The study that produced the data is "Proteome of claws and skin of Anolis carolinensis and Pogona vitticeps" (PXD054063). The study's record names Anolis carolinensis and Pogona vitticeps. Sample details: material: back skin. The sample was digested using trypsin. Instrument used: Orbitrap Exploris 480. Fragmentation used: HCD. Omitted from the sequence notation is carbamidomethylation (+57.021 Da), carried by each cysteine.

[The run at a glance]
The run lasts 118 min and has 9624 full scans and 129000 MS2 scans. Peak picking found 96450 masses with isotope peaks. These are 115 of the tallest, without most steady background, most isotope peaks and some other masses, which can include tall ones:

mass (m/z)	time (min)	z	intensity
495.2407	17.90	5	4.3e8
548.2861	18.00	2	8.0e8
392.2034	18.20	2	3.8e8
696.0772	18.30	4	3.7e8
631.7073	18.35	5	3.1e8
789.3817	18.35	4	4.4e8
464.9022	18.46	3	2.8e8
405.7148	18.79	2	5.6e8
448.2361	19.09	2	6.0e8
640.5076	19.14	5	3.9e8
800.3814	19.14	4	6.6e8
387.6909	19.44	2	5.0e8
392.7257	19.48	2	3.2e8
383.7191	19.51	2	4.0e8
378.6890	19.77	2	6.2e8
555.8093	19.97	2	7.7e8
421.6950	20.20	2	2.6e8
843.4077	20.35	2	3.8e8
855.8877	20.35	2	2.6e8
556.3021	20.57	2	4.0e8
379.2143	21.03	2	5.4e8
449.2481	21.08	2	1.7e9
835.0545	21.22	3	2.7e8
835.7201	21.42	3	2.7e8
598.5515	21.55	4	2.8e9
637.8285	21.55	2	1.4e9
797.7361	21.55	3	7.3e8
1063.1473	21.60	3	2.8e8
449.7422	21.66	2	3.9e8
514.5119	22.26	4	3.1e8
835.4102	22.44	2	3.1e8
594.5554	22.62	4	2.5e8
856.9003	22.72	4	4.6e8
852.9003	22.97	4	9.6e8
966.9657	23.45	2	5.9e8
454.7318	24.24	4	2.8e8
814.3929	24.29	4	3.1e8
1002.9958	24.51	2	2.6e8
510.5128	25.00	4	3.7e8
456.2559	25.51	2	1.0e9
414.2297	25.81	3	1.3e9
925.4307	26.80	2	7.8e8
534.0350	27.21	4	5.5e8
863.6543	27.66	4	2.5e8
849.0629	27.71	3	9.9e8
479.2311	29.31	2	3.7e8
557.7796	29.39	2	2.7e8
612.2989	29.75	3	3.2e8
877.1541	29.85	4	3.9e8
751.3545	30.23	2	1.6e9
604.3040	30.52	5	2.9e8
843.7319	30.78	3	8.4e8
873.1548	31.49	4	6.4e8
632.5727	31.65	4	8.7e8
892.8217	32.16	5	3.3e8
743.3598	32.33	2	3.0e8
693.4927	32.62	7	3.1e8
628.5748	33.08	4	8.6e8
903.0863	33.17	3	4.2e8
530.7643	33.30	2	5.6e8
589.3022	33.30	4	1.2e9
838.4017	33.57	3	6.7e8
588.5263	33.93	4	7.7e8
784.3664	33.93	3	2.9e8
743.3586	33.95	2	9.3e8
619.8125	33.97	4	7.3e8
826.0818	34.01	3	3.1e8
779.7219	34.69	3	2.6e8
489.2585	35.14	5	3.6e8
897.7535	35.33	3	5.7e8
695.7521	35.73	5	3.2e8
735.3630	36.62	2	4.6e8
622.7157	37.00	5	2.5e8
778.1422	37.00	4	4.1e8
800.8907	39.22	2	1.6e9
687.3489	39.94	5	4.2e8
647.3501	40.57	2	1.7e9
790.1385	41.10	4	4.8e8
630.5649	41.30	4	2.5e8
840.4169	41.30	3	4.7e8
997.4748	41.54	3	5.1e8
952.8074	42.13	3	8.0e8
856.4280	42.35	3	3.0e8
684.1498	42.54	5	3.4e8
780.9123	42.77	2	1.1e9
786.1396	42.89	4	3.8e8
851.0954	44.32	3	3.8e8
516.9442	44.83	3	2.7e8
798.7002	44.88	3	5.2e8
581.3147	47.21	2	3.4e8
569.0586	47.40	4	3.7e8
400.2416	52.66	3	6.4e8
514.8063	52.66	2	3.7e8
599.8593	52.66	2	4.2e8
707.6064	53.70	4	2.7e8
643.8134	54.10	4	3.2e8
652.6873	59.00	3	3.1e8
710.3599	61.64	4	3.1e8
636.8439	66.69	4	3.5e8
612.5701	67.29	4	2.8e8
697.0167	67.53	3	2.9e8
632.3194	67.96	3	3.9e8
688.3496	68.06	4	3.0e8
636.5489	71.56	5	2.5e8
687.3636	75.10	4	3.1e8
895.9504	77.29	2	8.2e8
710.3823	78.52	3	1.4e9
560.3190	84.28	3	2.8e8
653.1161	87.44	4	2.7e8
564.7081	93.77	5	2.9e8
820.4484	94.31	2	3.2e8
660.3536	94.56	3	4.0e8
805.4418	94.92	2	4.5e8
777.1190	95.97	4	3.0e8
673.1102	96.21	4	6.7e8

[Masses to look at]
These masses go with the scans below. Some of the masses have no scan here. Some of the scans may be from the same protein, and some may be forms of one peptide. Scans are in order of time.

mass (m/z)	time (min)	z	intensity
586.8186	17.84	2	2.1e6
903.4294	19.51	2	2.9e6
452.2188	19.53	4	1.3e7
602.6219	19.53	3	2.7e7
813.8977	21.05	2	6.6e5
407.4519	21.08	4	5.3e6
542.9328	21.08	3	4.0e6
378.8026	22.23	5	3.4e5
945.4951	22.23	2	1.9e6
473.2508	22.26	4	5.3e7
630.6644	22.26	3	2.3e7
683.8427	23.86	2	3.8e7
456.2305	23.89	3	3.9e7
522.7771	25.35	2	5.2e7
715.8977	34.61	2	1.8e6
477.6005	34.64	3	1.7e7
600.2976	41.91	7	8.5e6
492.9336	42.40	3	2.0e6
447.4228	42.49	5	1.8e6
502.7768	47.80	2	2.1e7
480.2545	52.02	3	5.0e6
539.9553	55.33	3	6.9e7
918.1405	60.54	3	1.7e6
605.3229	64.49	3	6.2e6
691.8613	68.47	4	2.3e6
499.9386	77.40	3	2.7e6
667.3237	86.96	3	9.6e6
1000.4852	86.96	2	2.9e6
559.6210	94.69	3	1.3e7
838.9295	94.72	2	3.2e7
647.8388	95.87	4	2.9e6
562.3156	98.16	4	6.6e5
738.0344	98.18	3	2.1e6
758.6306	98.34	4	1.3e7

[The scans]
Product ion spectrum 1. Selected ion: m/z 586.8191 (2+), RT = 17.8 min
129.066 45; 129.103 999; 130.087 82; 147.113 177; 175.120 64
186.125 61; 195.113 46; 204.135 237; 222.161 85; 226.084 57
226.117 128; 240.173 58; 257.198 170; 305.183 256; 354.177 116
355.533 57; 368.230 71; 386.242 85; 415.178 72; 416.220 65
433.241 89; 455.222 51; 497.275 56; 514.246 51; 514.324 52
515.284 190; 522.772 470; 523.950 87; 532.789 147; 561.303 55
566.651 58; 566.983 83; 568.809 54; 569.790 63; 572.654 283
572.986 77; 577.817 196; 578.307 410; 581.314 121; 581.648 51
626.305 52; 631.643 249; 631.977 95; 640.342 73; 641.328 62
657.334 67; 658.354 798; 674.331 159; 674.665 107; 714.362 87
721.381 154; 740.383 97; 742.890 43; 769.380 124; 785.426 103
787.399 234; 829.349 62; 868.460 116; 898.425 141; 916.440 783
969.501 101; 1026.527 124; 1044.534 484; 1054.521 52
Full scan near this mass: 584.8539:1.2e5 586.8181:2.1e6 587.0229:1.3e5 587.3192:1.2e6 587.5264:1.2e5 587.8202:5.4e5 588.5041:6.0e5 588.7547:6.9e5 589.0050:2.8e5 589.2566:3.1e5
Marked peaks: 147.11 -> y1 +K | 204.14 -> y2 +G | 305.18 -> y3 +T | 433.24 -> y4 +Q | 561.30 -> y5 +Q | 658.35 -> y6 +P | 787.40 -> y7 +E | 916.44 -> y8 +E | 1044.53 -> y9 +K | 522.77 -> y9++ | 257.20 -> b2 +KK | 386.24 -> b3 +E | 515.28 -> b4 +E | 868.46 -> b7 +PQQ | 969.50 -> b8 +T | 1026.53 -> b9 +G | 129.10 -> y1-H2O | 130.09 -> y1-NH3 | 186.13 -> y2-H2O | 416.22 -> y4-NH3 | 640.34 -> y6-H2O | 641.33 -> y6-NH3 | 769.38 -> y7-H2O | 898.43 -> y8-H2O | 240.17 -> b2-NH3 | 368.23 -> b3-H2O | 497.28 -> b4-H2O | 577.82 -> parent-H2O++ | 578.31 -> parent-NH3++ | 354.18 -> PQQ internal
Proposed sequence: KKEEPQQTGK (99%)
From: a variant or close relative of Myosin-4-like (LOC110075058, A0ABM5FMB9)

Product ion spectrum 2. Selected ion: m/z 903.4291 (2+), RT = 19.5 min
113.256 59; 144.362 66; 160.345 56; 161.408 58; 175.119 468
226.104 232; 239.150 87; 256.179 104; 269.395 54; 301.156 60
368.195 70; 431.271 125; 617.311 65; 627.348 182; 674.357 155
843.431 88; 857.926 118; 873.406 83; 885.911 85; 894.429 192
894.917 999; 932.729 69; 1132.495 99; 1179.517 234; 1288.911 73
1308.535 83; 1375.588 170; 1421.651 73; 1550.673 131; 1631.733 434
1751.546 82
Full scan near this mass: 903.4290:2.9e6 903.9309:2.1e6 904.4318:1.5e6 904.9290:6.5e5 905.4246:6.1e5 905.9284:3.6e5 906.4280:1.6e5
Marked peaks: 175.12 -> y1 +R | 431.27 -> y3 +QK | 674.36 -> y5 +NE | 1179.52 -> y9 | 1308.54 -> y10 +E | 1421.65 -> y11 +L | 1550.67 -> y12 +E | 256.18 -> b2 +VR | 627.35 -> b5 +ELE | 843.43 -> b7 +SE | 1132.50 -> b9 +CE | 1375.59 -> b11 +NE | 1631.73 -> b13 +QK | 239.15 -> b2-NH3 | 368.20 -> b3-NH3 | 894.43 -> parent-H2O++ | 894.92 -> parent-NH3++
Proposed sequence: VRELESECENEQKR (99%)
From: a variant or close relative of Myosin-4-like (LOC110075058, A0ABM5FMB9)

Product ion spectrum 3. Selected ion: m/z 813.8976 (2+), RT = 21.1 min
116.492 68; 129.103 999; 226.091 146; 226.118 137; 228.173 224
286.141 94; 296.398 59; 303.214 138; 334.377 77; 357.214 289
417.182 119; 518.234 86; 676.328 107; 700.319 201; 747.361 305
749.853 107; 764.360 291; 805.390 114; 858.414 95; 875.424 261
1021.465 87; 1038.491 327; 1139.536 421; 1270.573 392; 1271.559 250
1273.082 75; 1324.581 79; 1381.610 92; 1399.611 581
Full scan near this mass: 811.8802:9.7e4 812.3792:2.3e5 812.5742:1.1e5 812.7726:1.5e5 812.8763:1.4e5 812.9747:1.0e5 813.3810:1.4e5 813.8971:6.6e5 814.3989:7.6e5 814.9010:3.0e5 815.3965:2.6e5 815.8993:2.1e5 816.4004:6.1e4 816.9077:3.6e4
Marked peaks: 303.21 -> y2 +RK | 676.33 -> y5 +EED | 747.36 -> y6 +A | 875.42 -> y7 +Q | 1038.49 -> y8 +Y | 1139.54 -> y9 +T | 1270.57 -> y10 +M | 1399.61 -> y11 +E | 700.32 -> y11++ | 764.36 -> y12++ +K | 228.17 -> b2 +VK | 357.21 -> b3 +E | 1324.58 -> b11 | 129.10 -> y1-H2O | 1021.47 -> y8-NH3 | 1381.61 -> y11-H2O | 805.39 -> parent-NH3++
Proposed sequence: VKEMTYQAEEDRK (99%)
From: a variant or close relative of Myosin-4-like (LOC110075058, A0ABM5FMB9)

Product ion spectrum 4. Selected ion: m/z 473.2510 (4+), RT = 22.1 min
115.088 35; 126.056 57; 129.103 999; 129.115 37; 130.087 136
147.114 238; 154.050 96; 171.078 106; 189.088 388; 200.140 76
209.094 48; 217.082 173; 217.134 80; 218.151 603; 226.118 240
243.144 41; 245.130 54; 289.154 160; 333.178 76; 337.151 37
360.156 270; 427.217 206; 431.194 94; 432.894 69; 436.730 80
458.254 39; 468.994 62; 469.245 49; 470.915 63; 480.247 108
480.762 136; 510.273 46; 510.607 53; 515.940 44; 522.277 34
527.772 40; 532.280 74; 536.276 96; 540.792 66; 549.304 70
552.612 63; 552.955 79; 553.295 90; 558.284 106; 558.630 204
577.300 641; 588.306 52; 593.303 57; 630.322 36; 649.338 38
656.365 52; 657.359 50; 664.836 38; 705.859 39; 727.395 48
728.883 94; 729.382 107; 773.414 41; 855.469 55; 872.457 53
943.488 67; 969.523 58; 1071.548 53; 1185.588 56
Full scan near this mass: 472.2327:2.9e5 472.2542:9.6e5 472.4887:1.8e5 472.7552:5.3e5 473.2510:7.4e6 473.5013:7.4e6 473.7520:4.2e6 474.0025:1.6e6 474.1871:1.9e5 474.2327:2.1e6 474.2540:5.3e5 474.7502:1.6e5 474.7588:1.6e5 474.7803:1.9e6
Marked peaks: 147.11 -> y1 +K | 218.15 -> y2 +A | 333.18 -> y3 +D | 480.25 -> y4 +F | 577.30 -> y5 +P | 289.15 -> y5++ | 773.41 -> y13++ | 515.94 -> y13+++ | 217.08 -> b2 +SE | 630.32 -> b5 +KER | 872.46 -> b7 +IE | 436.73 -> b7++ | 943.49 -> b8 +A | 1071.55 -> b9 +Q | 536.28 -> b9++ | 1185.59 -> b10 +N | 593.30 -> b10++ | 470.92 -> b12+++ +KP | 558.28 -> b14+++ +FD | 129.10 -> y1-H2O | 130.09 -> y1-NH3 | 200.14 -> y2-H2O | 189.09 -> a2 | 468.99 -> parent-NH3++++ | 217.13 -> PF-CO internal | 243.14 -> NK internal | 245.13 -> PF internal | 360.16 -> PFD internal | 431.19 -> PFDA internal | 129.12 -> immonium R | 469.25 -> parent-NH3++++ M+1
Proposed sequence: SEKERIEAQNKPFDAK (99%)
From: a variant or close relative of Myosin-4-like (LOC110075058, A0ABM5FMB9)

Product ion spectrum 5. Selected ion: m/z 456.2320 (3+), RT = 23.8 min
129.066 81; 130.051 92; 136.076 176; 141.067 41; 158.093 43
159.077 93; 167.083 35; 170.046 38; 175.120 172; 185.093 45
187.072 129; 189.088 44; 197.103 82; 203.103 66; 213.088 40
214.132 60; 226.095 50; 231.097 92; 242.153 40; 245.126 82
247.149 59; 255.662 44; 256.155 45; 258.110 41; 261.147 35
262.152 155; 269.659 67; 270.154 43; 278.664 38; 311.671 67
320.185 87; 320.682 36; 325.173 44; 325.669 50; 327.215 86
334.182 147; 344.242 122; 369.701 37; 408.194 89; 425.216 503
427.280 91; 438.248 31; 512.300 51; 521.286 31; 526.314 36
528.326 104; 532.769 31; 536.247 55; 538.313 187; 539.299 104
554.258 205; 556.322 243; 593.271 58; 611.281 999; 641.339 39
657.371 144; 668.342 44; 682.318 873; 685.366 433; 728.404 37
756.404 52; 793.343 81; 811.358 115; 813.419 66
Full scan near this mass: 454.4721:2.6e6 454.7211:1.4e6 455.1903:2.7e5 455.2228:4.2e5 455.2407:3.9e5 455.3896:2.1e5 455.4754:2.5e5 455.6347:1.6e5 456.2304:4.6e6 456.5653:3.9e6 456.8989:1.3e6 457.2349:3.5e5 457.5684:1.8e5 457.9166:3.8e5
Marked peaks: 175.12 -> y1 +R | 262.15 -> y2 +S | 425.22 -> y3 +Y | 554.26 -> y4 +E | 611.28 -> y5 +G | 682.32 -> y6 +A | 811.36 -> y7 +E | 214.13 -> b2 +GR | 327.22 -> b3 +L | 556.32 -> b5 +QT | 278.66 -> b5++ | 685.37 -> b6 +E | 756.40 -> b7 +A | 813.42 -> b8 +G | 158.09 -> y1-NH3 | 245.13 -> y2-NH3 | 408.19 -> y3-NH3 | 536.25 -> y4-H2O | 593.27 -> y5-H2O | 793.34 -> y7-H2O | 197.10 -> b2-NH3 | 438.25 -> b4-NH3 | 538.31 -> b5-H2O | 539.30 -> b5-NH3 | 269.66 -> b5-H2O++ | 270.15 -> b5-NH3++ | 668.34 -> b6-NH3 | 334.18 -> b6-H2O++ | 369.70 -> b7-H2O++ | 528.33 -> a5 | 657.37 -> a6 | 728.40 -> a7 | 129.07 -> AG internal | 159.08 -> GE-CO internal | 187.07 -> GE internal | 203.10 -> TE-CO internal | 213.09 -> TE-H2O internal | 231.10 -> TE internal | 242.15 -> LQ internal | 258.11 -> EAG internal | 136.08 -> immonium Y
Proposed sequence: GRLQTEAGEYSR (99%)
From: a variant or close relative of Myosin-4-like (LOC110075058, A0ABM5FMB9)

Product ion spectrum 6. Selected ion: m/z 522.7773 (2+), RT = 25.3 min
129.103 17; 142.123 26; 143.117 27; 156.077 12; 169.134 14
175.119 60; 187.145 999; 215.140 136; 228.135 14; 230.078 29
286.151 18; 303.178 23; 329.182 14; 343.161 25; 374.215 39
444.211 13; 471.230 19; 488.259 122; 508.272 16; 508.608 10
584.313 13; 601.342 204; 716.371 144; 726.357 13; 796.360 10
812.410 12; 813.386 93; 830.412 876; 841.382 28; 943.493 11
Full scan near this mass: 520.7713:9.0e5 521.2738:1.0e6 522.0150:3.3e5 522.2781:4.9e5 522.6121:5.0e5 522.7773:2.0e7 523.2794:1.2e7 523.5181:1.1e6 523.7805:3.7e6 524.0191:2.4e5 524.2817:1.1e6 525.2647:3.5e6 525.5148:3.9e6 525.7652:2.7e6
Marked peaks: 175.12 -> y1 +R | 303.18 -> y2 +Q | 374.22 -> y3 +A | 488.26 -> y4 +N | 601.34 -> y5 +L | 716.37 -> y6 +D | 830.41 -> y7 +N | 943.49 -> y8 +I | 215.14 -> b2 +TI | 329.18 -> b3 +N | 444.21 -> b4 +D | 286.15 -> y2-NH3 | 471.23 -> y4-NH3 | 584.31 -> y5-NH3 | 813.39 -> y7-NH3 | 187.15 -> a2 | 228.14 -> IN internal | 230.08 -> ND internal | 343.16 -> IND internal
Proposed sequence: TINDLNAQR (99%)
From: a variant or close relative of Myosin-4-like (LOC110075058, A0ABM5FMB9)

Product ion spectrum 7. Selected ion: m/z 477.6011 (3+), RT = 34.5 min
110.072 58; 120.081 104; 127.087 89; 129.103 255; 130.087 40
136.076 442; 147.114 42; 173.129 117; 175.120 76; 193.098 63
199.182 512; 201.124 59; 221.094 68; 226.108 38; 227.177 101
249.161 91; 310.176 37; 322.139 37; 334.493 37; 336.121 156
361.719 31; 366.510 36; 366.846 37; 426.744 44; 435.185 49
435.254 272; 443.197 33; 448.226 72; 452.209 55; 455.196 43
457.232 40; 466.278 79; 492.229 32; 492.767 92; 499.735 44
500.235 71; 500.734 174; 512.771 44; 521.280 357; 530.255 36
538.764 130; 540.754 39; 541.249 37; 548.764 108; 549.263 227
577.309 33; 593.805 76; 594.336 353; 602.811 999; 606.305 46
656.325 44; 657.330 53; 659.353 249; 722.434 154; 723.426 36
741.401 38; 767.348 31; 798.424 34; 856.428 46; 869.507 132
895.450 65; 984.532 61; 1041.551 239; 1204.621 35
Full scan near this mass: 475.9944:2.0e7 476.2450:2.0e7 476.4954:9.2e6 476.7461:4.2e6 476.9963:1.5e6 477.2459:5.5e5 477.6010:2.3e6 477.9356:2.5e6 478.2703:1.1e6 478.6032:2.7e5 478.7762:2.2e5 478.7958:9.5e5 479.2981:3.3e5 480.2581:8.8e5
Marked peaks: 147.11 -> y1 +K | 310.18 -> y2 +Y | 466.28 -> y3 +R | 594.34 -> y4 +Q | 722.43 -> y5 +K | 361.72 -> y5++ | 869.51 -> y6 +F | 435.25 -> y6++ | 984.53 -> y7 +D | 492.77 -> y7++ | 1041.55 -> y8 +G | 521.28 -> y8++ | 1204.62 -> y9 +Y | 602.81 -> y9++ | 659.35 -> y10++ +I | 227.18 -> b2 +II | 129.10 -> y1-H2O | 130.09 -> y1-NH3 | 577.31 -> y4-NH3 | 426.74 -> y6-NH3++ | 512.77 -> y8-NH3++ | 593.81 -> y9-H2O++ | 199.18 -> a2 | 193.10 -> YG-CO internal | 221.09 -> YG internal | 336.12 -> YGD internal | 120.08 -> immonium F | 136.08 -> immonium Y
Proposed sequence: IIYGDFKQRYK (99%)
From: a variant or close relative of Myosin-4-like (LOC110075058, A0ABM5FMB9)

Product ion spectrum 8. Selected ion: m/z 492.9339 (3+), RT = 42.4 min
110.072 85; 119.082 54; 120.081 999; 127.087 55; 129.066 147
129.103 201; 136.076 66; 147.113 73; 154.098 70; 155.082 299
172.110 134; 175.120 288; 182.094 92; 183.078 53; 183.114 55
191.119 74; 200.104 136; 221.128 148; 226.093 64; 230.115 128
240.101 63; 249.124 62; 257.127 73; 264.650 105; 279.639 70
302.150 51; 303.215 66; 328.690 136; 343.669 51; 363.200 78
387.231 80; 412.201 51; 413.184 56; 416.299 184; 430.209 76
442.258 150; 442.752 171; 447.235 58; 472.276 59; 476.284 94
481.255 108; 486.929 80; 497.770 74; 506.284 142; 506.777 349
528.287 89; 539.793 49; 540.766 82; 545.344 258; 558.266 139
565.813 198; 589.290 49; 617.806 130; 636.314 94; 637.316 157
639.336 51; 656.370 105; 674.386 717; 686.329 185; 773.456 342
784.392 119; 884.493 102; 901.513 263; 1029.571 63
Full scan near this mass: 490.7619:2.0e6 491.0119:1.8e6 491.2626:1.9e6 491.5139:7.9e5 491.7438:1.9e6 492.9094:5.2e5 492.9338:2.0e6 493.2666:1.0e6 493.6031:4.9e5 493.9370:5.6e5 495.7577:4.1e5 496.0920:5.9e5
Marked peaks: 175.12 -> y1 +R | 303.22 -> y2 +K | 416.30 -> y3 +L | 545.34 -> y4 +E | 674.39 -> y5 +E | 773.46 -> y6 +V | 387.23 -> y6++ | 901.51 -> y7 +Q | 1029.57 -> y8 +Q | 565.81 -> y9++ +T | 200.10 -> b2 +QA | 656.37 -> y5-H2O | 328.69 -> y5-H2O++ | 884.49 -> y7-NH3 | 442.26 -> y7-H2O++ | 442.75 -> y7-NH3++ | 506.28 -> y8-H2O++ | 506.78 -> y8-NH3++ | 182.09 -> b2-H2O | 183.08 -> b2-NH3 | 430.21 -> b4-H2O | 558.27 -> b5-H2O | 686.33 -> b6-H2O | 172.11 -> a2 | 486.93 -> parent-H2O+++ | 221.13 -> FT-CO internal | 230.12 -> TQ internal | 249.12 -> FT internal | 257.13 -> QQ internal | 120.08 -> immonium F
Proposed sequence: QAFTQQVEELKR (99%)
From: a variant or close relative of Myosin-4-like (LOC110075058, A0ABM5FMB9)

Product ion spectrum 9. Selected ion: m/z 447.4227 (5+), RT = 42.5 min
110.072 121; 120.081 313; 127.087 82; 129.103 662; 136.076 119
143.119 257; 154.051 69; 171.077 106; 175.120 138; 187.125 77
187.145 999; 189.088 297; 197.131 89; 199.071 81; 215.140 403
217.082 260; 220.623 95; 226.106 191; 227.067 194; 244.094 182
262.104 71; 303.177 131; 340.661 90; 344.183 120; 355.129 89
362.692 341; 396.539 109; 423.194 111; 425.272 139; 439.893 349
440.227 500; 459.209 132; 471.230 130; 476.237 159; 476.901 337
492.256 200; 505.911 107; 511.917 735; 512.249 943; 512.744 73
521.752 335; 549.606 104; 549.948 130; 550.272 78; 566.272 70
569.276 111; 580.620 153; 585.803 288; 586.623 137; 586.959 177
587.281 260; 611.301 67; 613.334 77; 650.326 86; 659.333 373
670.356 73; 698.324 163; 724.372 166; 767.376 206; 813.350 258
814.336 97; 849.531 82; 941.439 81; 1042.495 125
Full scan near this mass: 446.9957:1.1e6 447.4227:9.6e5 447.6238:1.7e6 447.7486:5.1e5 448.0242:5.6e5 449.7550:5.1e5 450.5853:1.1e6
Marked peaks: 175.12 -> y1 +R | 303.18 -> y2 +Q | 220.62 -> y3++ +H | 569.28 -> y4 +E | 698.32 -> y5 +E | 813.35 -> y6 +D | 941.44 -> y7 +K | 471.23 -> y7++ | 1042.50 -> y8 +T | 521.75 -> y8++ | 585.80 -> y9++ +K | 659.33 -> y10++ +F | 439.89 -> y10+++ | 767.38 -> y12++ +SE | 511.92 -> y12+++ | 549.61 -> y13+++ +L | 215.14 -> b2 +TL | 344.18 -> b3 +E | 459.21 -> b4 +D | 340.66 -> y5-H2O++ | 512.74 -> y8-H2O++ | 650.33 -> y10-H2O++ | 197.13 -> b2-H2O | 187.15 -> a2 | 189.09 -> SE-CO internal | 199.07 -> SE-H2O internal | 217.08 -> SE internal | 244.09 -> DQ internal | 110.07 -> immonium H | 120.08 -> immonium F | 440.23 -> y10+++ M+1 | 512.25 -> y12+++ M+1
Proposed sequence: TLEDQLSEFKTKDEEHQR (99%)
From: a variant or close relative of Myosin-4-like (LOC110075058, A0ABM5FMB9)

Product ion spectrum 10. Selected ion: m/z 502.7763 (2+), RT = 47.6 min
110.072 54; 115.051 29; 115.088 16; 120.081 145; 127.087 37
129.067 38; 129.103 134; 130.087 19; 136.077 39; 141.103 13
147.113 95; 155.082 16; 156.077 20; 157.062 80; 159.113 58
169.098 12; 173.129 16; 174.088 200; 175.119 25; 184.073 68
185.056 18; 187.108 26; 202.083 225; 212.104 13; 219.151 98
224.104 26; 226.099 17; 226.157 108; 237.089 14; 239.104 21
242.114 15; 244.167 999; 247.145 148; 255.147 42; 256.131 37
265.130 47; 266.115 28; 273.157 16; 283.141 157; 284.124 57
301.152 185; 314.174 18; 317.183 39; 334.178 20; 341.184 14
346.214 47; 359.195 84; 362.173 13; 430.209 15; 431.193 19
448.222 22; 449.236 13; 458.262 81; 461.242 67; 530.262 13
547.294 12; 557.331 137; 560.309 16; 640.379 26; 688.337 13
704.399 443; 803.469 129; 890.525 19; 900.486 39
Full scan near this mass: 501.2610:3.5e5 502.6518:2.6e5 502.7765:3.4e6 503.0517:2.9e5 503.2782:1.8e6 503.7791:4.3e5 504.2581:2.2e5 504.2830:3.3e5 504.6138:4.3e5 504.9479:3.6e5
Marked peaks: 147.11 -> y1 +K | 244.17 -> y2 +P | 359.20 -> y3 +D | 458.26 -> y4 +V | 557.33 -> y5 +V | 704.40 -> y6 +F | 803.47 -> y7 +V | 202.08 -> b2 +NS | 301.15 -> b3 +V | 448.22 -> b4 +F | 547.29 -> b5 +V | 129.10 -> y1-H2O | 130.09 -> y1-NH3 | 226.16 -> y2-H2O | 341.18 -> y3-H2O | 184.07 -> b2-H2O | 185.06 -> b2-NH3 | 283.14 -> b3-H2O | 284.12 -> b3-NH3 | 430.21 -> b4-H2O | 431.19 -> b4-NH3 | 530.26 -> b5-NH3 | 174.09 -> a2 | 273.16 -> a3 | 159.11 -> SV-CO internal | 169.10 -> SV-H2O internal | 187.11 -> SV internal | 219.15 -> VF-CO internal | 247.15 -> VF internal | 314.17 -> VVD internal | 334.18 -> SVF internal | 346.21 -> VFV internal | 461.24 -> FVVD internal | 120.08 -> immonium F
Proposed sequence: NSVFVVDPK (99%)
From: a variant or close relative of Myosin-4-like (LOC110075058, A0ABM5FMB9)

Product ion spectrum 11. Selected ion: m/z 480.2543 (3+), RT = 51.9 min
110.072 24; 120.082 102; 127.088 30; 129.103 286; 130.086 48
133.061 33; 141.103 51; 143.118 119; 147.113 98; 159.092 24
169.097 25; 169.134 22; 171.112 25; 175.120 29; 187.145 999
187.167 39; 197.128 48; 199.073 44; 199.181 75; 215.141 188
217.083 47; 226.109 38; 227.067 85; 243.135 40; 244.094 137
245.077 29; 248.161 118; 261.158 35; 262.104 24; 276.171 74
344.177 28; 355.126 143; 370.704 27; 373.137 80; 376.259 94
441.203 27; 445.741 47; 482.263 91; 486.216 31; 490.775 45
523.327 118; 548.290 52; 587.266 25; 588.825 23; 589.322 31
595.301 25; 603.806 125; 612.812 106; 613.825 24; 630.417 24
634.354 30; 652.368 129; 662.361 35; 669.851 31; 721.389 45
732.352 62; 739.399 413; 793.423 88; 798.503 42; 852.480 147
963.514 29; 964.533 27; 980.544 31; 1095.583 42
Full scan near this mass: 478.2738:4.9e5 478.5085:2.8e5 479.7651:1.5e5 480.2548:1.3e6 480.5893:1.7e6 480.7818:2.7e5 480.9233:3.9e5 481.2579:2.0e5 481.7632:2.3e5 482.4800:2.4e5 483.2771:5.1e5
Compared with scan 9, this peptide measures about 794.34 Da lighter. The peaks in common include that scan's b2 and b3. Shifted by that mass: that scan's y8 to 248.16 (y2 here).
Marked peaks: 147.11 -> y1 +K | 248.16 -> y2 +T | 376.26 -> y3 +K | 523.33 -> y4 +F | 652.37 -> y5 +E | 739.40 -> y6 +S | 852.48 -> y7 +L | 980.54 -> y8 +Q | 490.78 -> y8++ | 1095.58 -> y9 +D | 548.29 -> y9++ | 612.81 -> y10++ +E | 215.14 -> b2 +TL | 344.18 -> b3 +E | 587.27 -> b5 +DQ | 129.10 -> y1-H2O | 130.09 -> y1-NH3 | 634.35 -> y5-H2O | 721.39 -> y6-H2O | 963.51 -> y8-NH3 | 482.26 -> y8-NH3++ | 603.81 -> y10-H2O++ | 197.13 -> b2-H2O | 441.20 -> b4-H2O | 187.15 -> a2 | 199.07 -> SE-H2O internal | 217.08 -> SE internal | 227.07 -> ED-H2O internal | 243.14 -> LE internal | 244.09 -> DQ internal | 245.08 -> ED internal | 276.17 -> FK internal | 355.13 -> EDQ-H2O internal | 373.14 -> EDQ internal | 120.08 -> immonium F
Proposed sequence: TLEDQLSEFKTK (99%)
From: a variant or close relative of Myosin-4-like (LOC110075058, A0ABM5FMB9)

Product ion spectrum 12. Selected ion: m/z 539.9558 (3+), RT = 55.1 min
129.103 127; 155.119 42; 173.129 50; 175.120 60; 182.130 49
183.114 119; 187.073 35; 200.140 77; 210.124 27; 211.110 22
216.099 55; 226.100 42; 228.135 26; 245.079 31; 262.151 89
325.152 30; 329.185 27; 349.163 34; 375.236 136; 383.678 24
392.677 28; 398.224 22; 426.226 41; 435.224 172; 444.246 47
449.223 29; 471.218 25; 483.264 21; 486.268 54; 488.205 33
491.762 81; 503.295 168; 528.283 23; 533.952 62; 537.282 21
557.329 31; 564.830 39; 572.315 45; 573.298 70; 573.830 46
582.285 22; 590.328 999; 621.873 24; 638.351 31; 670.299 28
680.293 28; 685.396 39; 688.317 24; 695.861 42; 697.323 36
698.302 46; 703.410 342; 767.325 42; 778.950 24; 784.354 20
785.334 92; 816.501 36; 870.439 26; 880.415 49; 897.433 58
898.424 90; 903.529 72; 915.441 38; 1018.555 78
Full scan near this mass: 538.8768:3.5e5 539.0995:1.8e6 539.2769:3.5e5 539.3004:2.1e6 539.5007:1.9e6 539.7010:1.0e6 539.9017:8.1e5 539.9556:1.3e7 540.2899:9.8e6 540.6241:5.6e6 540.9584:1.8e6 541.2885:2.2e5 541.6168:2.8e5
Marked peaks: 175.12 -> y1 +R | 262.15 -> y2 +S | 375.24 -> y3 +L | 503.30 -> y4 +Q | 590.33 -> y5 +S | 703.41 -> y6 +I | 816.50 -> y7 +L | 903.53 -> y8 +S | 1018.56 -> y9 +D | 573.83 -> y10++ +K | 638.35 -> y11++ +E | 695.86 -> y12++ +D | 228.14 -> b2 +QV | 915.44 -> b8 | 486.27 -> y4-NH3 | 572.32 -> y5-H2O | 573.30 -> y5-NH3 | 685.40 -> y6-H2O | 564.83 -> y10-H2O++ | 210.12 -> b2-H2O | 211.11 -> b2-NH3 | 325.15 -> b3-H2O | 582.29 -> b5-H2O | 697.32 -> b6-H2O | 698.30 -> b6-NH3 | 349.16 -> b6-H2O++ | 784.35 -> b7-H2O | 785.33 -> b7-NH3 | 392.68 -> b7-H2O++ | 897.43 -> b8-H2O | 898.42 -> b8-NH3 | 449.22 -> b8-H2O++ | 200.14 -> a2 | 533.95 -> parent-H2O+++ | 216.10 -> SQ internal | 245.08 -> DE internal | 329.19 -> ISQ internal | 444.25 -> KDSL internal
Proposed sequence: QVDEKDSLISQLSR (99%)
From: a variant or close relative of Myosin-4-like (LOC110075058, A0ABM5FMB9)

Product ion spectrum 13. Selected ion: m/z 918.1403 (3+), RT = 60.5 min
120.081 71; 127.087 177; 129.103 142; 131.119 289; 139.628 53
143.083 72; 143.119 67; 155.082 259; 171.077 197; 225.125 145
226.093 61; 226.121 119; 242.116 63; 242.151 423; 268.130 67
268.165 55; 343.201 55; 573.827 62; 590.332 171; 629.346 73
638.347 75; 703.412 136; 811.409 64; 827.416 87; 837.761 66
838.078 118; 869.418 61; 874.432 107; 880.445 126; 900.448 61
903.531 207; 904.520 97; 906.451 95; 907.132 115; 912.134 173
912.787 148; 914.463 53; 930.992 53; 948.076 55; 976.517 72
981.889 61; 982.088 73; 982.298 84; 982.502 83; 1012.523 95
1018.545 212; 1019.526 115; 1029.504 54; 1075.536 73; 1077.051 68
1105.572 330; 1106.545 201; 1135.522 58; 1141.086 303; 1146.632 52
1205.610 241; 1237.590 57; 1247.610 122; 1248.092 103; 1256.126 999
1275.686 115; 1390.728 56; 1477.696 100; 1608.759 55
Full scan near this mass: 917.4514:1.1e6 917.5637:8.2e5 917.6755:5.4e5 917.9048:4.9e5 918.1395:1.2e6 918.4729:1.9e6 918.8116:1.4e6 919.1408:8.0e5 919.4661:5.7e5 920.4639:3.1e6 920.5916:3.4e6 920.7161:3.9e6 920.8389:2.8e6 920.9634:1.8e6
Against scan 12, the neutral mass is about 1134.55 Da heavier. Shared peaks include that scan's y5, y6, y8, y9, y10++ and y11++.
Marked peaks: 590.33 -> y5 | 703.41 -> y6 +I | 903.53 -> y8 +SL | 1018.55 -> y9 +D | 1146.63 -> y10 +K | 573.83 -> y10++ | 1275.69 -> y11 +E | 638.35 -> y11++ | 1390.73 -> y12 +D | 930.99 -> y16++ | 1012.52 -> y17++ +Y | 1077.05 -> y18++ +E | 1105.57 -> y19++ +G | 1141.09 -> y20++ +A | 1205.61 -> y21++ +E | 1256.13 -> y22++ +T | 242.15 -> b2 +LQ | 343.20 -> b3 +T | 1135.52 -> b10 | 1477.70 -> b13 +QVD | 629.35 -> y11-H2O++ | 1247.61 -> y22-NH3++ | 225.13 -> b2-NH3 | 1237.59 -> b22-NH3++ | 912.13 -> parent-H2O+++
Proposed sequence: LQTEAGEYSRQVDEKDSLISQLSR (90%)
From: a variant or close relative of Myosin-4-like (LOC110075058, A0ABM5FMB9)

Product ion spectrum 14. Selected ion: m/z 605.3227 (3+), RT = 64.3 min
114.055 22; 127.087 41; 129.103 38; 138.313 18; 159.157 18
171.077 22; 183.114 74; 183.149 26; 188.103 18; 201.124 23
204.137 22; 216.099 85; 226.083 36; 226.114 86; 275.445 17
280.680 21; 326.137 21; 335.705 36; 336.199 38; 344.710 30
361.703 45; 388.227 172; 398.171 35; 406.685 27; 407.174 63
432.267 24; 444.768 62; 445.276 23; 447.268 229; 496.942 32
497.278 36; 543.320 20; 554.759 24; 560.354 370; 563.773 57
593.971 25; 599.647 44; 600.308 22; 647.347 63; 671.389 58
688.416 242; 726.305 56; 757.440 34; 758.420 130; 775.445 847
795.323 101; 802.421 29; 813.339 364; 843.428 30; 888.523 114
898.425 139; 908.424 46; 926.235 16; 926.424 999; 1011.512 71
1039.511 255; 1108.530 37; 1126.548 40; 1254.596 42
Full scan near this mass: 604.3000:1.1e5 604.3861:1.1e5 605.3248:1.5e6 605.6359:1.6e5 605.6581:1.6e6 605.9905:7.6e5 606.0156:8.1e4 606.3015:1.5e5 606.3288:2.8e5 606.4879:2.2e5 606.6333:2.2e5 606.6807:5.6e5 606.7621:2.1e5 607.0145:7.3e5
Marked peaks: 204.14 -> y2 +GK | 447.27 -> y4 +SR | 560.35 -> y5 +L | 280.68 -> y5++ | 688.42 -> y6 +Q | 344.71 -> y6++ | 775.45 -> y7 +S | 388.23 -> y7++ | 888.52 -> y8 +I | 444.77 -> y8++ | 496.94 -> y13+++ | 802.42 -> y14++ +D | 326.14 -> b3 +(pyro)-QVD | 726.31 -> b6 +ERD | 813.34 -> b7 +S | 407.17 -> b7++ | 926.42 -> b8 +L | 1039.51 -> b9 +I | 1126.55 -> b10 +S | 563.77 -> b10++ | 1254.60 -> b11 +Q | 129.10 -> y1-H2O | 543.32 -> y5-NH3 | 671.39 -> y6-NH3 | 335.71 -> y6-H2O++ | 336.20 -> y6-NH3++ | 757.44 -> y7-H2O | 758.42 -> y7-NH3 | 795.32 -> b7-H2O | 398.17 -> b7-H2O++ | 908.42 -> b8-H2O | 1108.53 -> b10-H2O | 183.11 -> a2 | 898.43 -> a8 | 1011.51 -> a9 | 599.65 -> parent-NH3+++ | 188.10 -> SQ-CO internal | 201.12 -> SL internal | 216.10 -> SQ internal | 497.28 -> y13+++ M+1
Proposed sequence: (pyro)-QVDERDSLISQLSRGK (99%)
From: a variant or close relative of Myosin-4-like (LOC110075058, A0ABM5FMB9)

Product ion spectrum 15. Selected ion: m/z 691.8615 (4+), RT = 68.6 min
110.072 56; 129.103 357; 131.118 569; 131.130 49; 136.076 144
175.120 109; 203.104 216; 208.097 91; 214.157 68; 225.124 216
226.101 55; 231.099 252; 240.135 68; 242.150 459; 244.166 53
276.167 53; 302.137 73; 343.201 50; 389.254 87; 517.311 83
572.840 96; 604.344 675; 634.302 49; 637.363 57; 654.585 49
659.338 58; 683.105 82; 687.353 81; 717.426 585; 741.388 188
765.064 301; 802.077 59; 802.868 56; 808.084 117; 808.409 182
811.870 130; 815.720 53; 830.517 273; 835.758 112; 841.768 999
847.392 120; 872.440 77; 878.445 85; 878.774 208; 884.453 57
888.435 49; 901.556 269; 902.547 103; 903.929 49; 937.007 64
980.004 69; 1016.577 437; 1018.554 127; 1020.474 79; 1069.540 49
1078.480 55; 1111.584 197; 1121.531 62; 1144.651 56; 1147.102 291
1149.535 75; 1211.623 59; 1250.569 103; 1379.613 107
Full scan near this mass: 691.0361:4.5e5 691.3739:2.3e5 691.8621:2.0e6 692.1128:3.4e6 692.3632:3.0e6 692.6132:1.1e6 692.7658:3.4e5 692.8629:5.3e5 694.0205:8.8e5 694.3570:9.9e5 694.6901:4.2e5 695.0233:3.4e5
Marked peaks: 175.12 -> y1 +R | 276.17 -> y2 +T | 389.25 -> y3 +L | 517.31 -> y4 +Q | 604.34 -> y5 +S | 717.43 -> y6 +I | 830.52 -> y7 +L | 901.56 -> y8 +A | 1016.58 -> y9 +D | 572.84 -> y10++ +K | 637.36 -> y11++ +E | 937.01 -> y16++ | 1018.55 -> y17++ +Y | 1111.58 -> y19++ +GE | 741.39 -> y19+++ | 1147.10 -> y20++ +A | 765.06 -> y20+++ | 1211.62 -> y21++ +E | 808.08 -> y21+++ | 841.77 -> y22+++ +T | 884.45 -> y23+++ +Q | 242.15 -> b2 +LQ | 343.20 -> b3 +T | 225.12 -> b2-NH3 | 214.16 -> a2 | 687.35 -> parent-H2O++++ | 203.10 -> TE-CO internal | 231.10 -> TE internal | 302.14 -> TEA internal | 136.08 -> immonium Y
Proposed sequence: LQTEAGEYSRQVEEKDALISQLTR (99%)
From: a variant or close relative of Myosin-4-like (LOC110075058, A0ABM5FMB9)

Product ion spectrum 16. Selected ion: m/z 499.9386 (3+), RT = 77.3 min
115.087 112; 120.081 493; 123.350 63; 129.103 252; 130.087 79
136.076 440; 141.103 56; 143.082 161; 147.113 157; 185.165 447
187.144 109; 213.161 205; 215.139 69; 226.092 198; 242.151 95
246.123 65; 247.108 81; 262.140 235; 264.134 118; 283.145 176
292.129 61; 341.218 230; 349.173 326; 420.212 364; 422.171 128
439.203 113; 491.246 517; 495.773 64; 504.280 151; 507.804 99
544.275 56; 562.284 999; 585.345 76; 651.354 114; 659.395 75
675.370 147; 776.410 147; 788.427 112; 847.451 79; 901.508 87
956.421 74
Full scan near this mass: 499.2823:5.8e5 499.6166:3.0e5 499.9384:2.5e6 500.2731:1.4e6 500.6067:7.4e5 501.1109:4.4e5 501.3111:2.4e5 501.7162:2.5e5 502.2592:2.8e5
Marked peaks: 147.11 -> y1 +K | 262.14 -> y2 +D | 349.17 -> y3 +S | 420.21 -> y4 +A | 491.25 -> y5 +A | 246.12 -> y5++ | 562.28 -> y6 +A | 675.37 -> y7 +I | 776.41 -> y8 +T | 847.45 -> y9 +A | 213.16 -> b2 +VI | 341.22 -> b3 +Q | 504.28 -> b4 +Y | 651.35 -> b5 +F | 129.10 -> y1-H2O | 130.09 -> y1-NH3 | 544.28 -> y6-H2O | 185.17 -> a2 | 115.09 -> AA-CO internal | 143.08 -> AA internal | 187.14 -> TI-CO internal | 215.14 -> TI internal | 242.15 -> IQ internal | 264.13 -> QY-CO internal | 292.13 -> QY internal | 120.08 -> immonium F | 136.08 -> immonium Y
Proposed sequence: VIQYFATIAAASDK (99%)
From: a variant or close relative of Myosin-4-like (LOC110075058, A0ABM5FMB9)

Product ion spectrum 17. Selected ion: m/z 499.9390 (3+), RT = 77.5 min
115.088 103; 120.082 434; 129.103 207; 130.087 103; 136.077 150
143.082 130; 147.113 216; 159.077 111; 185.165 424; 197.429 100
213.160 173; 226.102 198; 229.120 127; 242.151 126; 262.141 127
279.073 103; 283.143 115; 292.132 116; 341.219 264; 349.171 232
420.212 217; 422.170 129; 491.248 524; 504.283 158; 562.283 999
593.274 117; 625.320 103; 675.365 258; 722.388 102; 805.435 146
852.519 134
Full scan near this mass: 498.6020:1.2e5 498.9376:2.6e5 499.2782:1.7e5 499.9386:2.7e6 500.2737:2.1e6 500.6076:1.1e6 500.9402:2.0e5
Same precursor as scan 16 and at about the same time. The peaks in common include that scan's b4, y1, y2, y3, y4, y5, y6 and y7.
Marked peaks: 147.11 -> y1 +K | 262.14 -> y2 +D | 349.17 -> y3 +S | 420.21 -> y4 +A | 491.25 -> y5 +A | 562.28 -> y6 +A | 675.37 -> y7 +I | 213.16 -> b2 +VI | 341.22 -> b3 +Q | 504.28 -> b4 +Y | 722.39 -> b6 +FA | 129.10 -> y1-H2O | 130.09 -> y1-NH3 | 805.44 -> b7-H2O | 185.17 -> a2 | 115.09 -> AA-CO internal | 143.08 -> AA internal | 159.08 -> AS internal | 242.15 -> IQ internal | 292.13 -> QY internal | 120.08 -> immonium F | 136.08 -> immonium Y
Proposed sequence: VIQYFATIAAASDK (99%)
From: a variant or close relative of Myosin-4-like (LOC110075058, A0ABM5FMB9)

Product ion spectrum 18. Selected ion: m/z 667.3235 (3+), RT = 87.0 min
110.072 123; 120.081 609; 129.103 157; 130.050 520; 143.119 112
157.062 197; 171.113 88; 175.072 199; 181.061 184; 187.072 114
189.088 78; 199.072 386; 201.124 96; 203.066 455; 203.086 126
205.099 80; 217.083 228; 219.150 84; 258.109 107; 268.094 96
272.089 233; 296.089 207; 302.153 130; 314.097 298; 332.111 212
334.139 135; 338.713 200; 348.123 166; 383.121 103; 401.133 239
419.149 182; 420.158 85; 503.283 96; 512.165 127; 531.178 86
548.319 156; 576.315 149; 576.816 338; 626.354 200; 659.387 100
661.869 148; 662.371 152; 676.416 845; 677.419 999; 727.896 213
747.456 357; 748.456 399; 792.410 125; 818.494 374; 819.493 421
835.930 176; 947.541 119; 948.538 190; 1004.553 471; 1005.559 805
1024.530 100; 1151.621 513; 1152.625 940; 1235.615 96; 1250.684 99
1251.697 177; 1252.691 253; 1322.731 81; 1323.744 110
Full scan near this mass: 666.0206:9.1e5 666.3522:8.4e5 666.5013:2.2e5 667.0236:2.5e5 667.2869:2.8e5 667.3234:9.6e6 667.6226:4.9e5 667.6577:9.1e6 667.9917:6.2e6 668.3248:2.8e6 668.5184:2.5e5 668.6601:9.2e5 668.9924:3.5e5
Marked peaks: 676.42 -> y5 | 338.71 -> y5++ | 747.46 -> y6 +A | 818.49 -> y7 +A | 947.54 -> y8 +E | 1004.55 -> y9 +G | 1151.62 -> y10 +F | 576.32 -> y10++ | 1250.68 -> y11 +V | 130.05 -> b1 +(ac)-S | 217.08 -> b2 +S | 332.11 -> b3 +D | 419.15 -> b4 +S | 129.10 -> y1-H2O | 659.39 -> y5-NH3 | 199.07 -> b2-H2O | 314.10 -> b3-H2O | 401.13 -> b4-H2O | 189.09 -> a2 | 258.11 -> GEA internal | 302.15 -> MAV internal | 334.14 -> FGE internal | 348.12 -> SEM internal | 120.08 -> immonium F
Proposed sequence: (ac)-SSDSEMAVFGEAAPYLRK (99%)
From: a variant or close relative of Myosin-4-like (LOC110075058, A0ABM5FMB9)

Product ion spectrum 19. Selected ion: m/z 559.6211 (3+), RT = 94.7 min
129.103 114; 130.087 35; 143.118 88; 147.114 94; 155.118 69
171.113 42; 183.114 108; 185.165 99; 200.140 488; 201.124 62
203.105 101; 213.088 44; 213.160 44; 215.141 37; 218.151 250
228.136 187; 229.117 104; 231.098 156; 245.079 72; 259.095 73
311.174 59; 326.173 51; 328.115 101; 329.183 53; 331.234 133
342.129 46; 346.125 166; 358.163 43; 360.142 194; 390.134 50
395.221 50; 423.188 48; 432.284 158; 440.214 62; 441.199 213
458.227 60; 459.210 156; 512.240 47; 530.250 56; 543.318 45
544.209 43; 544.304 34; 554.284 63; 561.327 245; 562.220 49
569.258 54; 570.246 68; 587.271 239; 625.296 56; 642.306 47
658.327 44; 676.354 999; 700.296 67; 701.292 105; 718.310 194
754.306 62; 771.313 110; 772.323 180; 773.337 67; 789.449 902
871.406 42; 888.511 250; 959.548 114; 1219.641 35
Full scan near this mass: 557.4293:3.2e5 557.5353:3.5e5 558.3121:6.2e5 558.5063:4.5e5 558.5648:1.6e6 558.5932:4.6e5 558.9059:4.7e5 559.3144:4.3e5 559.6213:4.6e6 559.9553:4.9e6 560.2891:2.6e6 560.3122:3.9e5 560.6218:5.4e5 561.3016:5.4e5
Marked peaks: 147.11 -> y1 +K | 218.15 -> y2 +A | 331.23 -> y3 +I | 432.28 -> y4 +T | 561.33 -> y5 +E | 676.35 -> y6 +D | 395.22 -> y7++ +L | 888.51 -> y8 +V | 959.55 -> y9 +A | 1219.64 -> y11 +EM | 228.14 -> b2 +NL | 329.18 -> b3 +T | 458.23 -> b4 +E | 587.27 -> b5 +E | 718.31 -> b6 +M | 129.10 -> y1-H2O | 130.09 -> y1-NH3 | 201.12 -> y2-NH3 | 543.32 -> y5-H2O | 544.30 -> y5-NH3 | 311.17 -> b3-H2O | 440.21 -> b4-H2O | 441.20 -> b4-NH3 | 569.26 -> b5-H2O | 570.25 -> b5-NH3 | 700.30 -> b6-H2O | 701.29 -> b6-NH3 | 772.32 -> b7-NH3 | 200.14 -> a2 | 143.12 -> AV-CO internal | 171.11 -> AV internal | 185.17 -> VL-CO internal | 203.11 -> TE-CO internal | 213.09 -> TE-H2O internal | 213.16 -> VL internal | 215.14 -> LT internal | 231.10 -> TE internal | 245.08 -> DE internal | 259.10 -> EE internal | 328.12 -> DET-H2O internal | 342.13 -> TEE-H2O internal | 346.13 -> DET internal | 358.16 -> LDE internal | 360.14 -> TEE internal | 390.13 -> EEM internal | 459.21 -> LDET internal
Proposed sequence: NLTEEMAVLDETIAK (99%)
From: a variant or close relative of Myosin-4-like (LOC110075058, A0ABM5FMB9)

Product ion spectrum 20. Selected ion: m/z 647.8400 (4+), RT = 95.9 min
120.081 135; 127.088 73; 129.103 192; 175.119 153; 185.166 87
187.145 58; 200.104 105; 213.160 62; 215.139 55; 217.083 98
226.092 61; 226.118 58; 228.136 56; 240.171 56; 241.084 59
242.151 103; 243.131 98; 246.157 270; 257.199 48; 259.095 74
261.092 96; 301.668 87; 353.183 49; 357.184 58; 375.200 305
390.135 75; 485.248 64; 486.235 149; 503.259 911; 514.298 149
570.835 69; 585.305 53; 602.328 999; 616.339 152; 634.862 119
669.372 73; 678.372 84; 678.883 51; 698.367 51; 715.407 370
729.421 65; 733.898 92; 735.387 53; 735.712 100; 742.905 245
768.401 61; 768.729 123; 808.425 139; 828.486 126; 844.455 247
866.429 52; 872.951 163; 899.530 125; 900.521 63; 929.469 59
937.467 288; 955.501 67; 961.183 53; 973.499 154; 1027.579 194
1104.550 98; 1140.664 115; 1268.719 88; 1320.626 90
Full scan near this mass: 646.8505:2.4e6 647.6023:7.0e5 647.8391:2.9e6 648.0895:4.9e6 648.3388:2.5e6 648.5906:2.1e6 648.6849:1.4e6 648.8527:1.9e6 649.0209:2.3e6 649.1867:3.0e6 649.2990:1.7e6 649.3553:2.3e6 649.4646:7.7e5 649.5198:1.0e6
Marked peaks: 175.12 -> y1 +R | 246.16 -> y2 +A | 375.20 -> y3 +E | 503.26 -> y4 +Q | 602.33 -> y5 +V | 301.67 -> y5++ | 844.46 -> y7 +EI | 973.50 -> y8 +E | 1104.55 -> y9 +M | 1320.63 -> y11 +SE | 257.20 -> b2 +KK | 129.10 -> b2++ | 715.41 -> b6 | 828.49 -> b7 +I | 899.53 -> b8 +A | 1027.58 -> b9 +Q | 514.30 -> b9++ | 1140.66 -> b10 +I | 570.84 -> b10++ | 1268.72 -> b11 +Q | 634.86 -> b11++ | 742.91 -> b13++ +SE | 808.43 -> b14++ +M | 872.95 -> b15++ +E | 937.47 -> b16++ +E | 357.18 -> y3-H2O | 485.25 -> y4-H2O | 486.24 -> y4-NH3 | 243.13 -> y4-H2O++ | 585.31 -> y5-NH3 | 955.50 -> y8-H2O | 240.17 -> b2-NH3 | 698.37 -> b6-NH3 | 669.37 -> b12-H2O++ | 733.90 -> b13-H2O++ | 185.17 -> IV-CO internal | 200.10 -> AQ internal | 213.16 -> IV internal | 217.08 -> TD internal | 228.14 -> VQ internal | 241.08 -> EE-H2O internal | 242.15 -> QI internal | 259.10 -> EE internal | 261.09 -> EM internal | 390.14 -> EME internal
Proposed sequence: KKLETDIAQIQSEMEEIVQEAR (99%)
From: a variant or close relative of Myosin-4-like (LOC110075058, A0ABM5FMB9)

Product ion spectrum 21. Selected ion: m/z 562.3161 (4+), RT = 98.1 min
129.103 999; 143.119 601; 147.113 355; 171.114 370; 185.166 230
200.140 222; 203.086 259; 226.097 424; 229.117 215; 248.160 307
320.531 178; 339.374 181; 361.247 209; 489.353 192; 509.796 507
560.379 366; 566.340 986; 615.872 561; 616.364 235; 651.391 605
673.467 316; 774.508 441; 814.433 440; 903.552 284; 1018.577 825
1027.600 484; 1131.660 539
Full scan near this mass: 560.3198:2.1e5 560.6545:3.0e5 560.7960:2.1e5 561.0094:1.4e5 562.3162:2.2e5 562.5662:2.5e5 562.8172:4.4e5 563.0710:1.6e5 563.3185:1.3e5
Marked peaks: 147.11 -> y1 +K | 248.16 -> y2 +T | 361.25 -> y3 +L | 560.38 -> y5 +AK | 673.47 -> y6 +I | 774.51 -> y7 +T | 903.55 -> y8 +E | 1018.58 -> y9 +D | 509.80 -> y9++ | 1131.66 -> y10 +L | 566.34 -> y10++ | 615.87 -> y11++ +V | 651.39 -> y12++ +A | 814.43 -> b7 | 129.10 -> y1-H2O | 143.12 -> AV-CO internal | 171.11 -> AV internal | 200.14 -> AK internal | 203.09 -> MA internal | 229.12 -> LD internal
Proposed sequence: VKNLTEEMAVLDETIAKLTK (99%)
From: a variant or close relative of Myosin-4-like (LOC110075058, A0ABM5FMB9)

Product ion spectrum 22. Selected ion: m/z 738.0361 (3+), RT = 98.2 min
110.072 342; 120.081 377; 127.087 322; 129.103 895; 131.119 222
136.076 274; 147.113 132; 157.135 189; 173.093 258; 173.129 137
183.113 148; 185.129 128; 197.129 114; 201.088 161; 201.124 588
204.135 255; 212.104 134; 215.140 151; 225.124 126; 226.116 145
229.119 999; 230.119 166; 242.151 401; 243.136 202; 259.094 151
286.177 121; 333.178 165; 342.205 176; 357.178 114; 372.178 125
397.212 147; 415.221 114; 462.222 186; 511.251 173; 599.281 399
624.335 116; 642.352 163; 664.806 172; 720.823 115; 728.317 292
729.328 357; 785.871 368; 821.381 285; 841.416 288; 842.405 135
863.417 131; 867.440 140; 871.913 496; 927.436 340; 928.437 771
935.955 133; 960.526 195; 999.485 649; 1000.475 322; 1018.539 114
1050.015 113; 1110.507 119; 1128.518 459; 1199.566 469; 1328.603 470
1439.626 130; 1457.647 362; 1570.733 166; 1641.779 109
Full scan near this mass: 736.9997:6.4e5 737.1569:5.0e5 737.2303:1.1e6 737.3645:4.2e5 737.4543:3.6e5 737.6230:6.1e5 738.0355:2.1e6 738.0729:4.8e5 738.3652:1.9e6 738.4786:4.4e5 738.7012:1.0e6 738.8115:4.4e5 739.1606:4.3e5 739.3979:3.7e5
Marked peaks: 147.11 -> y1 +K | 204.14 -> y2 +G | 333.18 -> y3 +E | 462.22 -> y4 +E | 599.28 -> y5 +H | 728.32 -> y6 +E | 841.42 -> y7 +L | 928.44 -> y8 +S | 999.49 -> y9 +A | 1128.52 -> y10 +E | 1199.57 -> y11 +A | 1328.60 -> y12 +E | 664.81 -> y12++ | 1457.65 -> y13 +E | 729.33 -> y13++ | 1570.73 -> y14 +L | 785.87 -> y14++ | 1641.78 -> y15 +A | 821.38 -> y15++ | 871.91 -> y16++ +T | 229.12 -> b2 +ID | 342.21 -> b3 +L | 642.35 -> b6 +QTA | 129.10 -> y1-H2O | 1110.51 -> y10-H2O | 1439.63 -> y13-H2O | 927.44 -> y17-NH3++ | 624.34 -> b6-H2O | 201.12 -> a2 | 157.14 -> AL-CO internal | 173.09 -> TA internal | 185.13 -> AL internal | 201.09 -> EA internal | 215.14 -> LE-CO internal | 225.12 -> LE-H2O internal | 242.15 -> LQ internal | 243.14 -> LE internal | 259.09 -> EE internal | 286.18 -> TAL internal | 357.18 -> DLQ internal | 372.18 -> LEE internal | 415.22 -> TALE internal | 110.07 -> immonium H
Proposed sequence: IDLQTALEEAEASLEHEEGK (90%)
From: a variant or close relative of Myosin-4-like (LOC110075058, A0ABM5FMB9)

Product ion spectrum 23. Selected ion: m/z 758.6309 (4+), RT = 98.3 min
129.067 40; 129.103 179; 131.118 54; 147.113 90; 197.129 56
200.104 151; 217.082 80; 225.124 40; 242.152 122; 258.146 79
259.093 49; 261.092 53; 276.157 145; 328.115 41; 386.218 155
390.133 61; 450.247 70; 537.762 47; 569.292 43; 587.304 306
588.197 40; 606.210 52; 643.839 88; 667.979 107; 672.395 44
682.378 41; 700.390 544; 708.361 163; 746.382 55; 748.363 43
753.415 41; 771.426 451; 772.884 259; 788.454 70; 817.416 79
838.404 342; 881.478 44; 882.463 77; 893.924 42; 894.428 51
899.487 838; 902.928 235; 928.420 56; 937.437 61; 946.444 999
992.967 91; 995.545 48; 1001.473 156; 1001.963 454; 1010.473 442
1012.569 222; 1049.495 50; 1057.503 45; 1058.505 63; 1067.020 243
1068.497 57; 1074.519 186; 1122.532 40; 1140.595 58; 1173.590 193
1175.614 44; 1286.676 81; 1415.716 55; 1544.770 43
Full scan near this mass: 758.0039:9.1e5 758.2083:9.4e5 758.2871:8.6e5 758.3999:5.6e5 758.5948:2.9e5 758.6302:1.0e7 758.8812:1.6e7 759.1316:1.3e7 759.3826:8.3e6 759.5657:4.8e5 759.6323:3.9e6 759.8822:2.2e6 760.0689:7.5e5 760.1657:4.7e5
Marked peaks: 147.11 -> y1 +K | 276.16 -> y2 +E | 746.38 -> y6 | 817.42 -> y7 +A | 1074.52 -> y9 +QE | 537.76 -> y9++ | 1173.59 -> y10 +V | 1286.68 -> y11 +I | 643.84 -> y11++ | 1415.72 -> y12 +E | 708.36 -> y12++ | 1544.77 -> y13 +E | 772.88 -> y13++ | 838.40 -> y14++ +M | 902.93 -> y15++ +E | 1010.47 -> y17++ +QS | 1067.02 -> y18++ +I | 587.30 -> b5 | 700.39 -> b6 +I | 771.43 -> b7 +A | 386.22 -> b7++ | 899.49 -> b8 +Q | 450.25 -> b8++ | 1012.57 -> b9 +I | 129.10 -> y1-H2O | 258.15 -> y2-H2O | 1057.50 -> y9-NH3 | 893.92 -> y15-H2O++ | 937.44 -> y16-H2O++ | 1001.47 -> y17-H2O++ | 1001.96 -> y17-NH3++ | 1058.51 -> y18-NH3++ | 1122.53 -> y19-NH3++ | 569.29 -> b5-H2O | 682.38 -> b6-H2O | 753.42 -> b7-H2O | 881.48 -> b8-H2O | 882.46 -> b8-NH3 | 995.55 -> b9-NH3 | 672.40 -> a6 | 200.10 -> AQ internal | 217.08 -> TD internal | 242.15 -> QI internal | 259.09 -> EE internal | 261.09 -> EM internal | 390.13 -> EME internal | 894.43 -> y15-H2O++ M+1
Proposed sequence: KLETDIAQIQSEMEEIVQEARNAEEK (99%)
From: a variant or close relative of Myosin-4-like (LOC110075058, A0ABM5FMB9)

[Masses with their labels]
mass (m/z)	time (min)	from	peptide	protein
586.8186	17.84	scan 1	KKEEPQQTGK	a variant or close relative of Myosin-4-like (A0ABM5FMB9)
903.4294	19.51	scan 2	VRELESECENEQKR	a variant or close relative of Myosin-4-like (A0ABM5FMB9)
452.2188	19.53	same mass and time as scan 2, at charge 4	VRELESECENEQKR	a variant or close relative of Myosin-4-like (A0ABM5FMB9)
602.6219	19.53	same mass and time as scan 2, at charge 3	VRELESECENEQKR	a variant or close relative of Myosin-4-like (A0ABM5FMB9)
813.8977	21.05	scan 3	VKEMTYQAEEDRK	a variant or close relative of Myosin-4-like (A0ABM5FMB9)
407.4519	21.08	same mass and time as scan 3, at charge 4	VKEMTYQAEEDRK	a variant or close relative of Myosin-4-like (A0ABM5FMB9)
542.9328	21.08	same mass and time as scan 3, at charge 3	VKEMTYQAEEDRK	a variant or close relative of Myosin-4-like (A0ABM5FMB9)
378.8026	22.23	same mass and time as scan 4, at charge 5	SEKERIEAQNKPFDAK	a variant or close relative of Myosin-4-like (A0ABM5FMB9)
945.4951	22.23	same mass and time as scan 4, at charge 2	SEKERIEAQNKPFDAK	a variant or close relative of Myosin-4-like (A0ABM5FMB9)
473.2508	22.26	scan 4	SEKERIEAQNKPFDAK	a variant or close relative of Myosin-4-like (A0ABM5FMB9)
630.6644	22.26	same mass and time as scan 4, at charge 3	SEKERIEAQNKPFDAK	a variant or close relative of Myosin-4-like (A0ABM5FMB9)
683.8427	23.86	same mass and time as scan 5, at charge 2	GRLQTEAGEYSR	a variant or close relative of Myosin-4-like (A0ABM5FMB9)
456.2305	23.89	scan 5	GRLQTEAGEYSR	a variant or close relative of Myosin-4-like (A0ABM5FMB9)
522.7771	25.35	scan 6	TINDLNAQR	a variant or close relative of Myosin-4-like (A0ABM5FMB9)
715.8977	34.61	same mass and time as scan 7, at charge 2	IIYGDFKQRYK	a variant or close relative of Myosin-4-like (A0ABM5FMB9)
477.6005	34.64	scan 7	IIYGDFKQRYK	a variant or close relative of Myosin-4-like (A0ABM5FMB9)
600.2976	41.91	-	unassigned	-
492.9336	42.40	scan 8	QAFTQQVEELKR	a variant or close relative of Myosin-4-like (A0ABM5FMB9)
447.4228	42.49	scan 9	TLEDQLSEFKTKDEEHQR	a variant or close relative of Myosin-4-like (A0ABM5FMB9)
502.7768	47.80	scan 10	NSVFVVDPK	a variant or close relative of Myosin-4-like (A0ABM5FMB9)
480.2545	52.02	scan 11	TLEDQLSEFKTK	a variant or close relative of Myosin-4-like (A0ABM5FMB9)
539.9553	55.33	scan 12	QVDEKDSLISQLSR	a variant or close relative of Myosin-4-like (A0ABM5FMB9)
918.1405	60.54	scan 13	LQTEAGEYSRQVDEKDSLISQLSR	a variant or close relative of Myosin-4-like (A0ABM5FMB9)
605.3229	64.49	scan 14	(pyro)-QVDERDSLISQLSRGK	a variant or close relative of Myosin-4-like (A0ABM5FMB9)
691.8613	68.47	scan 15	LQTEAGEYSRQVEEKDALISQLTR	a variant or close relative of Myosin-4-like (A0ABM5FMB9)
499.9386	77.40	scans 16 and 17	VIQYFATIAAASDK	a variant or close relative of Myosin-4-like (A0ABM5FMB9)
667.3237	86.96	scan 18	(ac)-SSDSEMAVFGEAAPYLRK	a variant or close relative of Myosin-4-like (A0ABM5FMB9)
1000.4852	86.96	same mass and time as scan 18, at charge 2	(ac)-SSDSEMAVFGEAAPYLRK	a variant or close relative of Myosin-4-like (A0ABM5FMB9)
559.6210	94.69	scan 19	NLTEEMAVLDETIAK	a variant or close relative of Myosin-4-like (A0ABM5FMB9)
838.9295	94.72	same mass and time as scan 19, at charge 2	NLTEEMAVLDETIAK	a variant or close relative of Myosin-4-like (A0ABM5FMB9)
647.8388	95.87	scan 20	KKLETDIAQIQSEMEEIVQEAR	a variant or close relative of Myosin-4-like (A0ABM5FMB9)
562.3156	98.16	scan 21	VKNLTEEMAVLDETIAKLTK	a variant or close relative of Myosin-4-like (A0ABM5FMB9)
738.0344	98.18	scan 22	IDLQTALEEAEASLEHEEGK	a variant or close relative of Myosin-4-like (A0ABM5FMB9)
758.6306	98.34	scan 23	KLETDIAQIQSEMEEIVQEARNAEEK	a variant or close relative of Myosin-4-like (A0ABM5FMB9)

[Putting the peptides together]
- Scans 1, 2, 3, 4, 5, 6, 7, 8, 9, 10, 11, 12, 13, 14, 15, 16, 17, 18, 19, 20, 21, 22 and 23: 22 peptides of Myosin-4-like (LOC110075058, A0ABM5FMB9) or of its close relatives.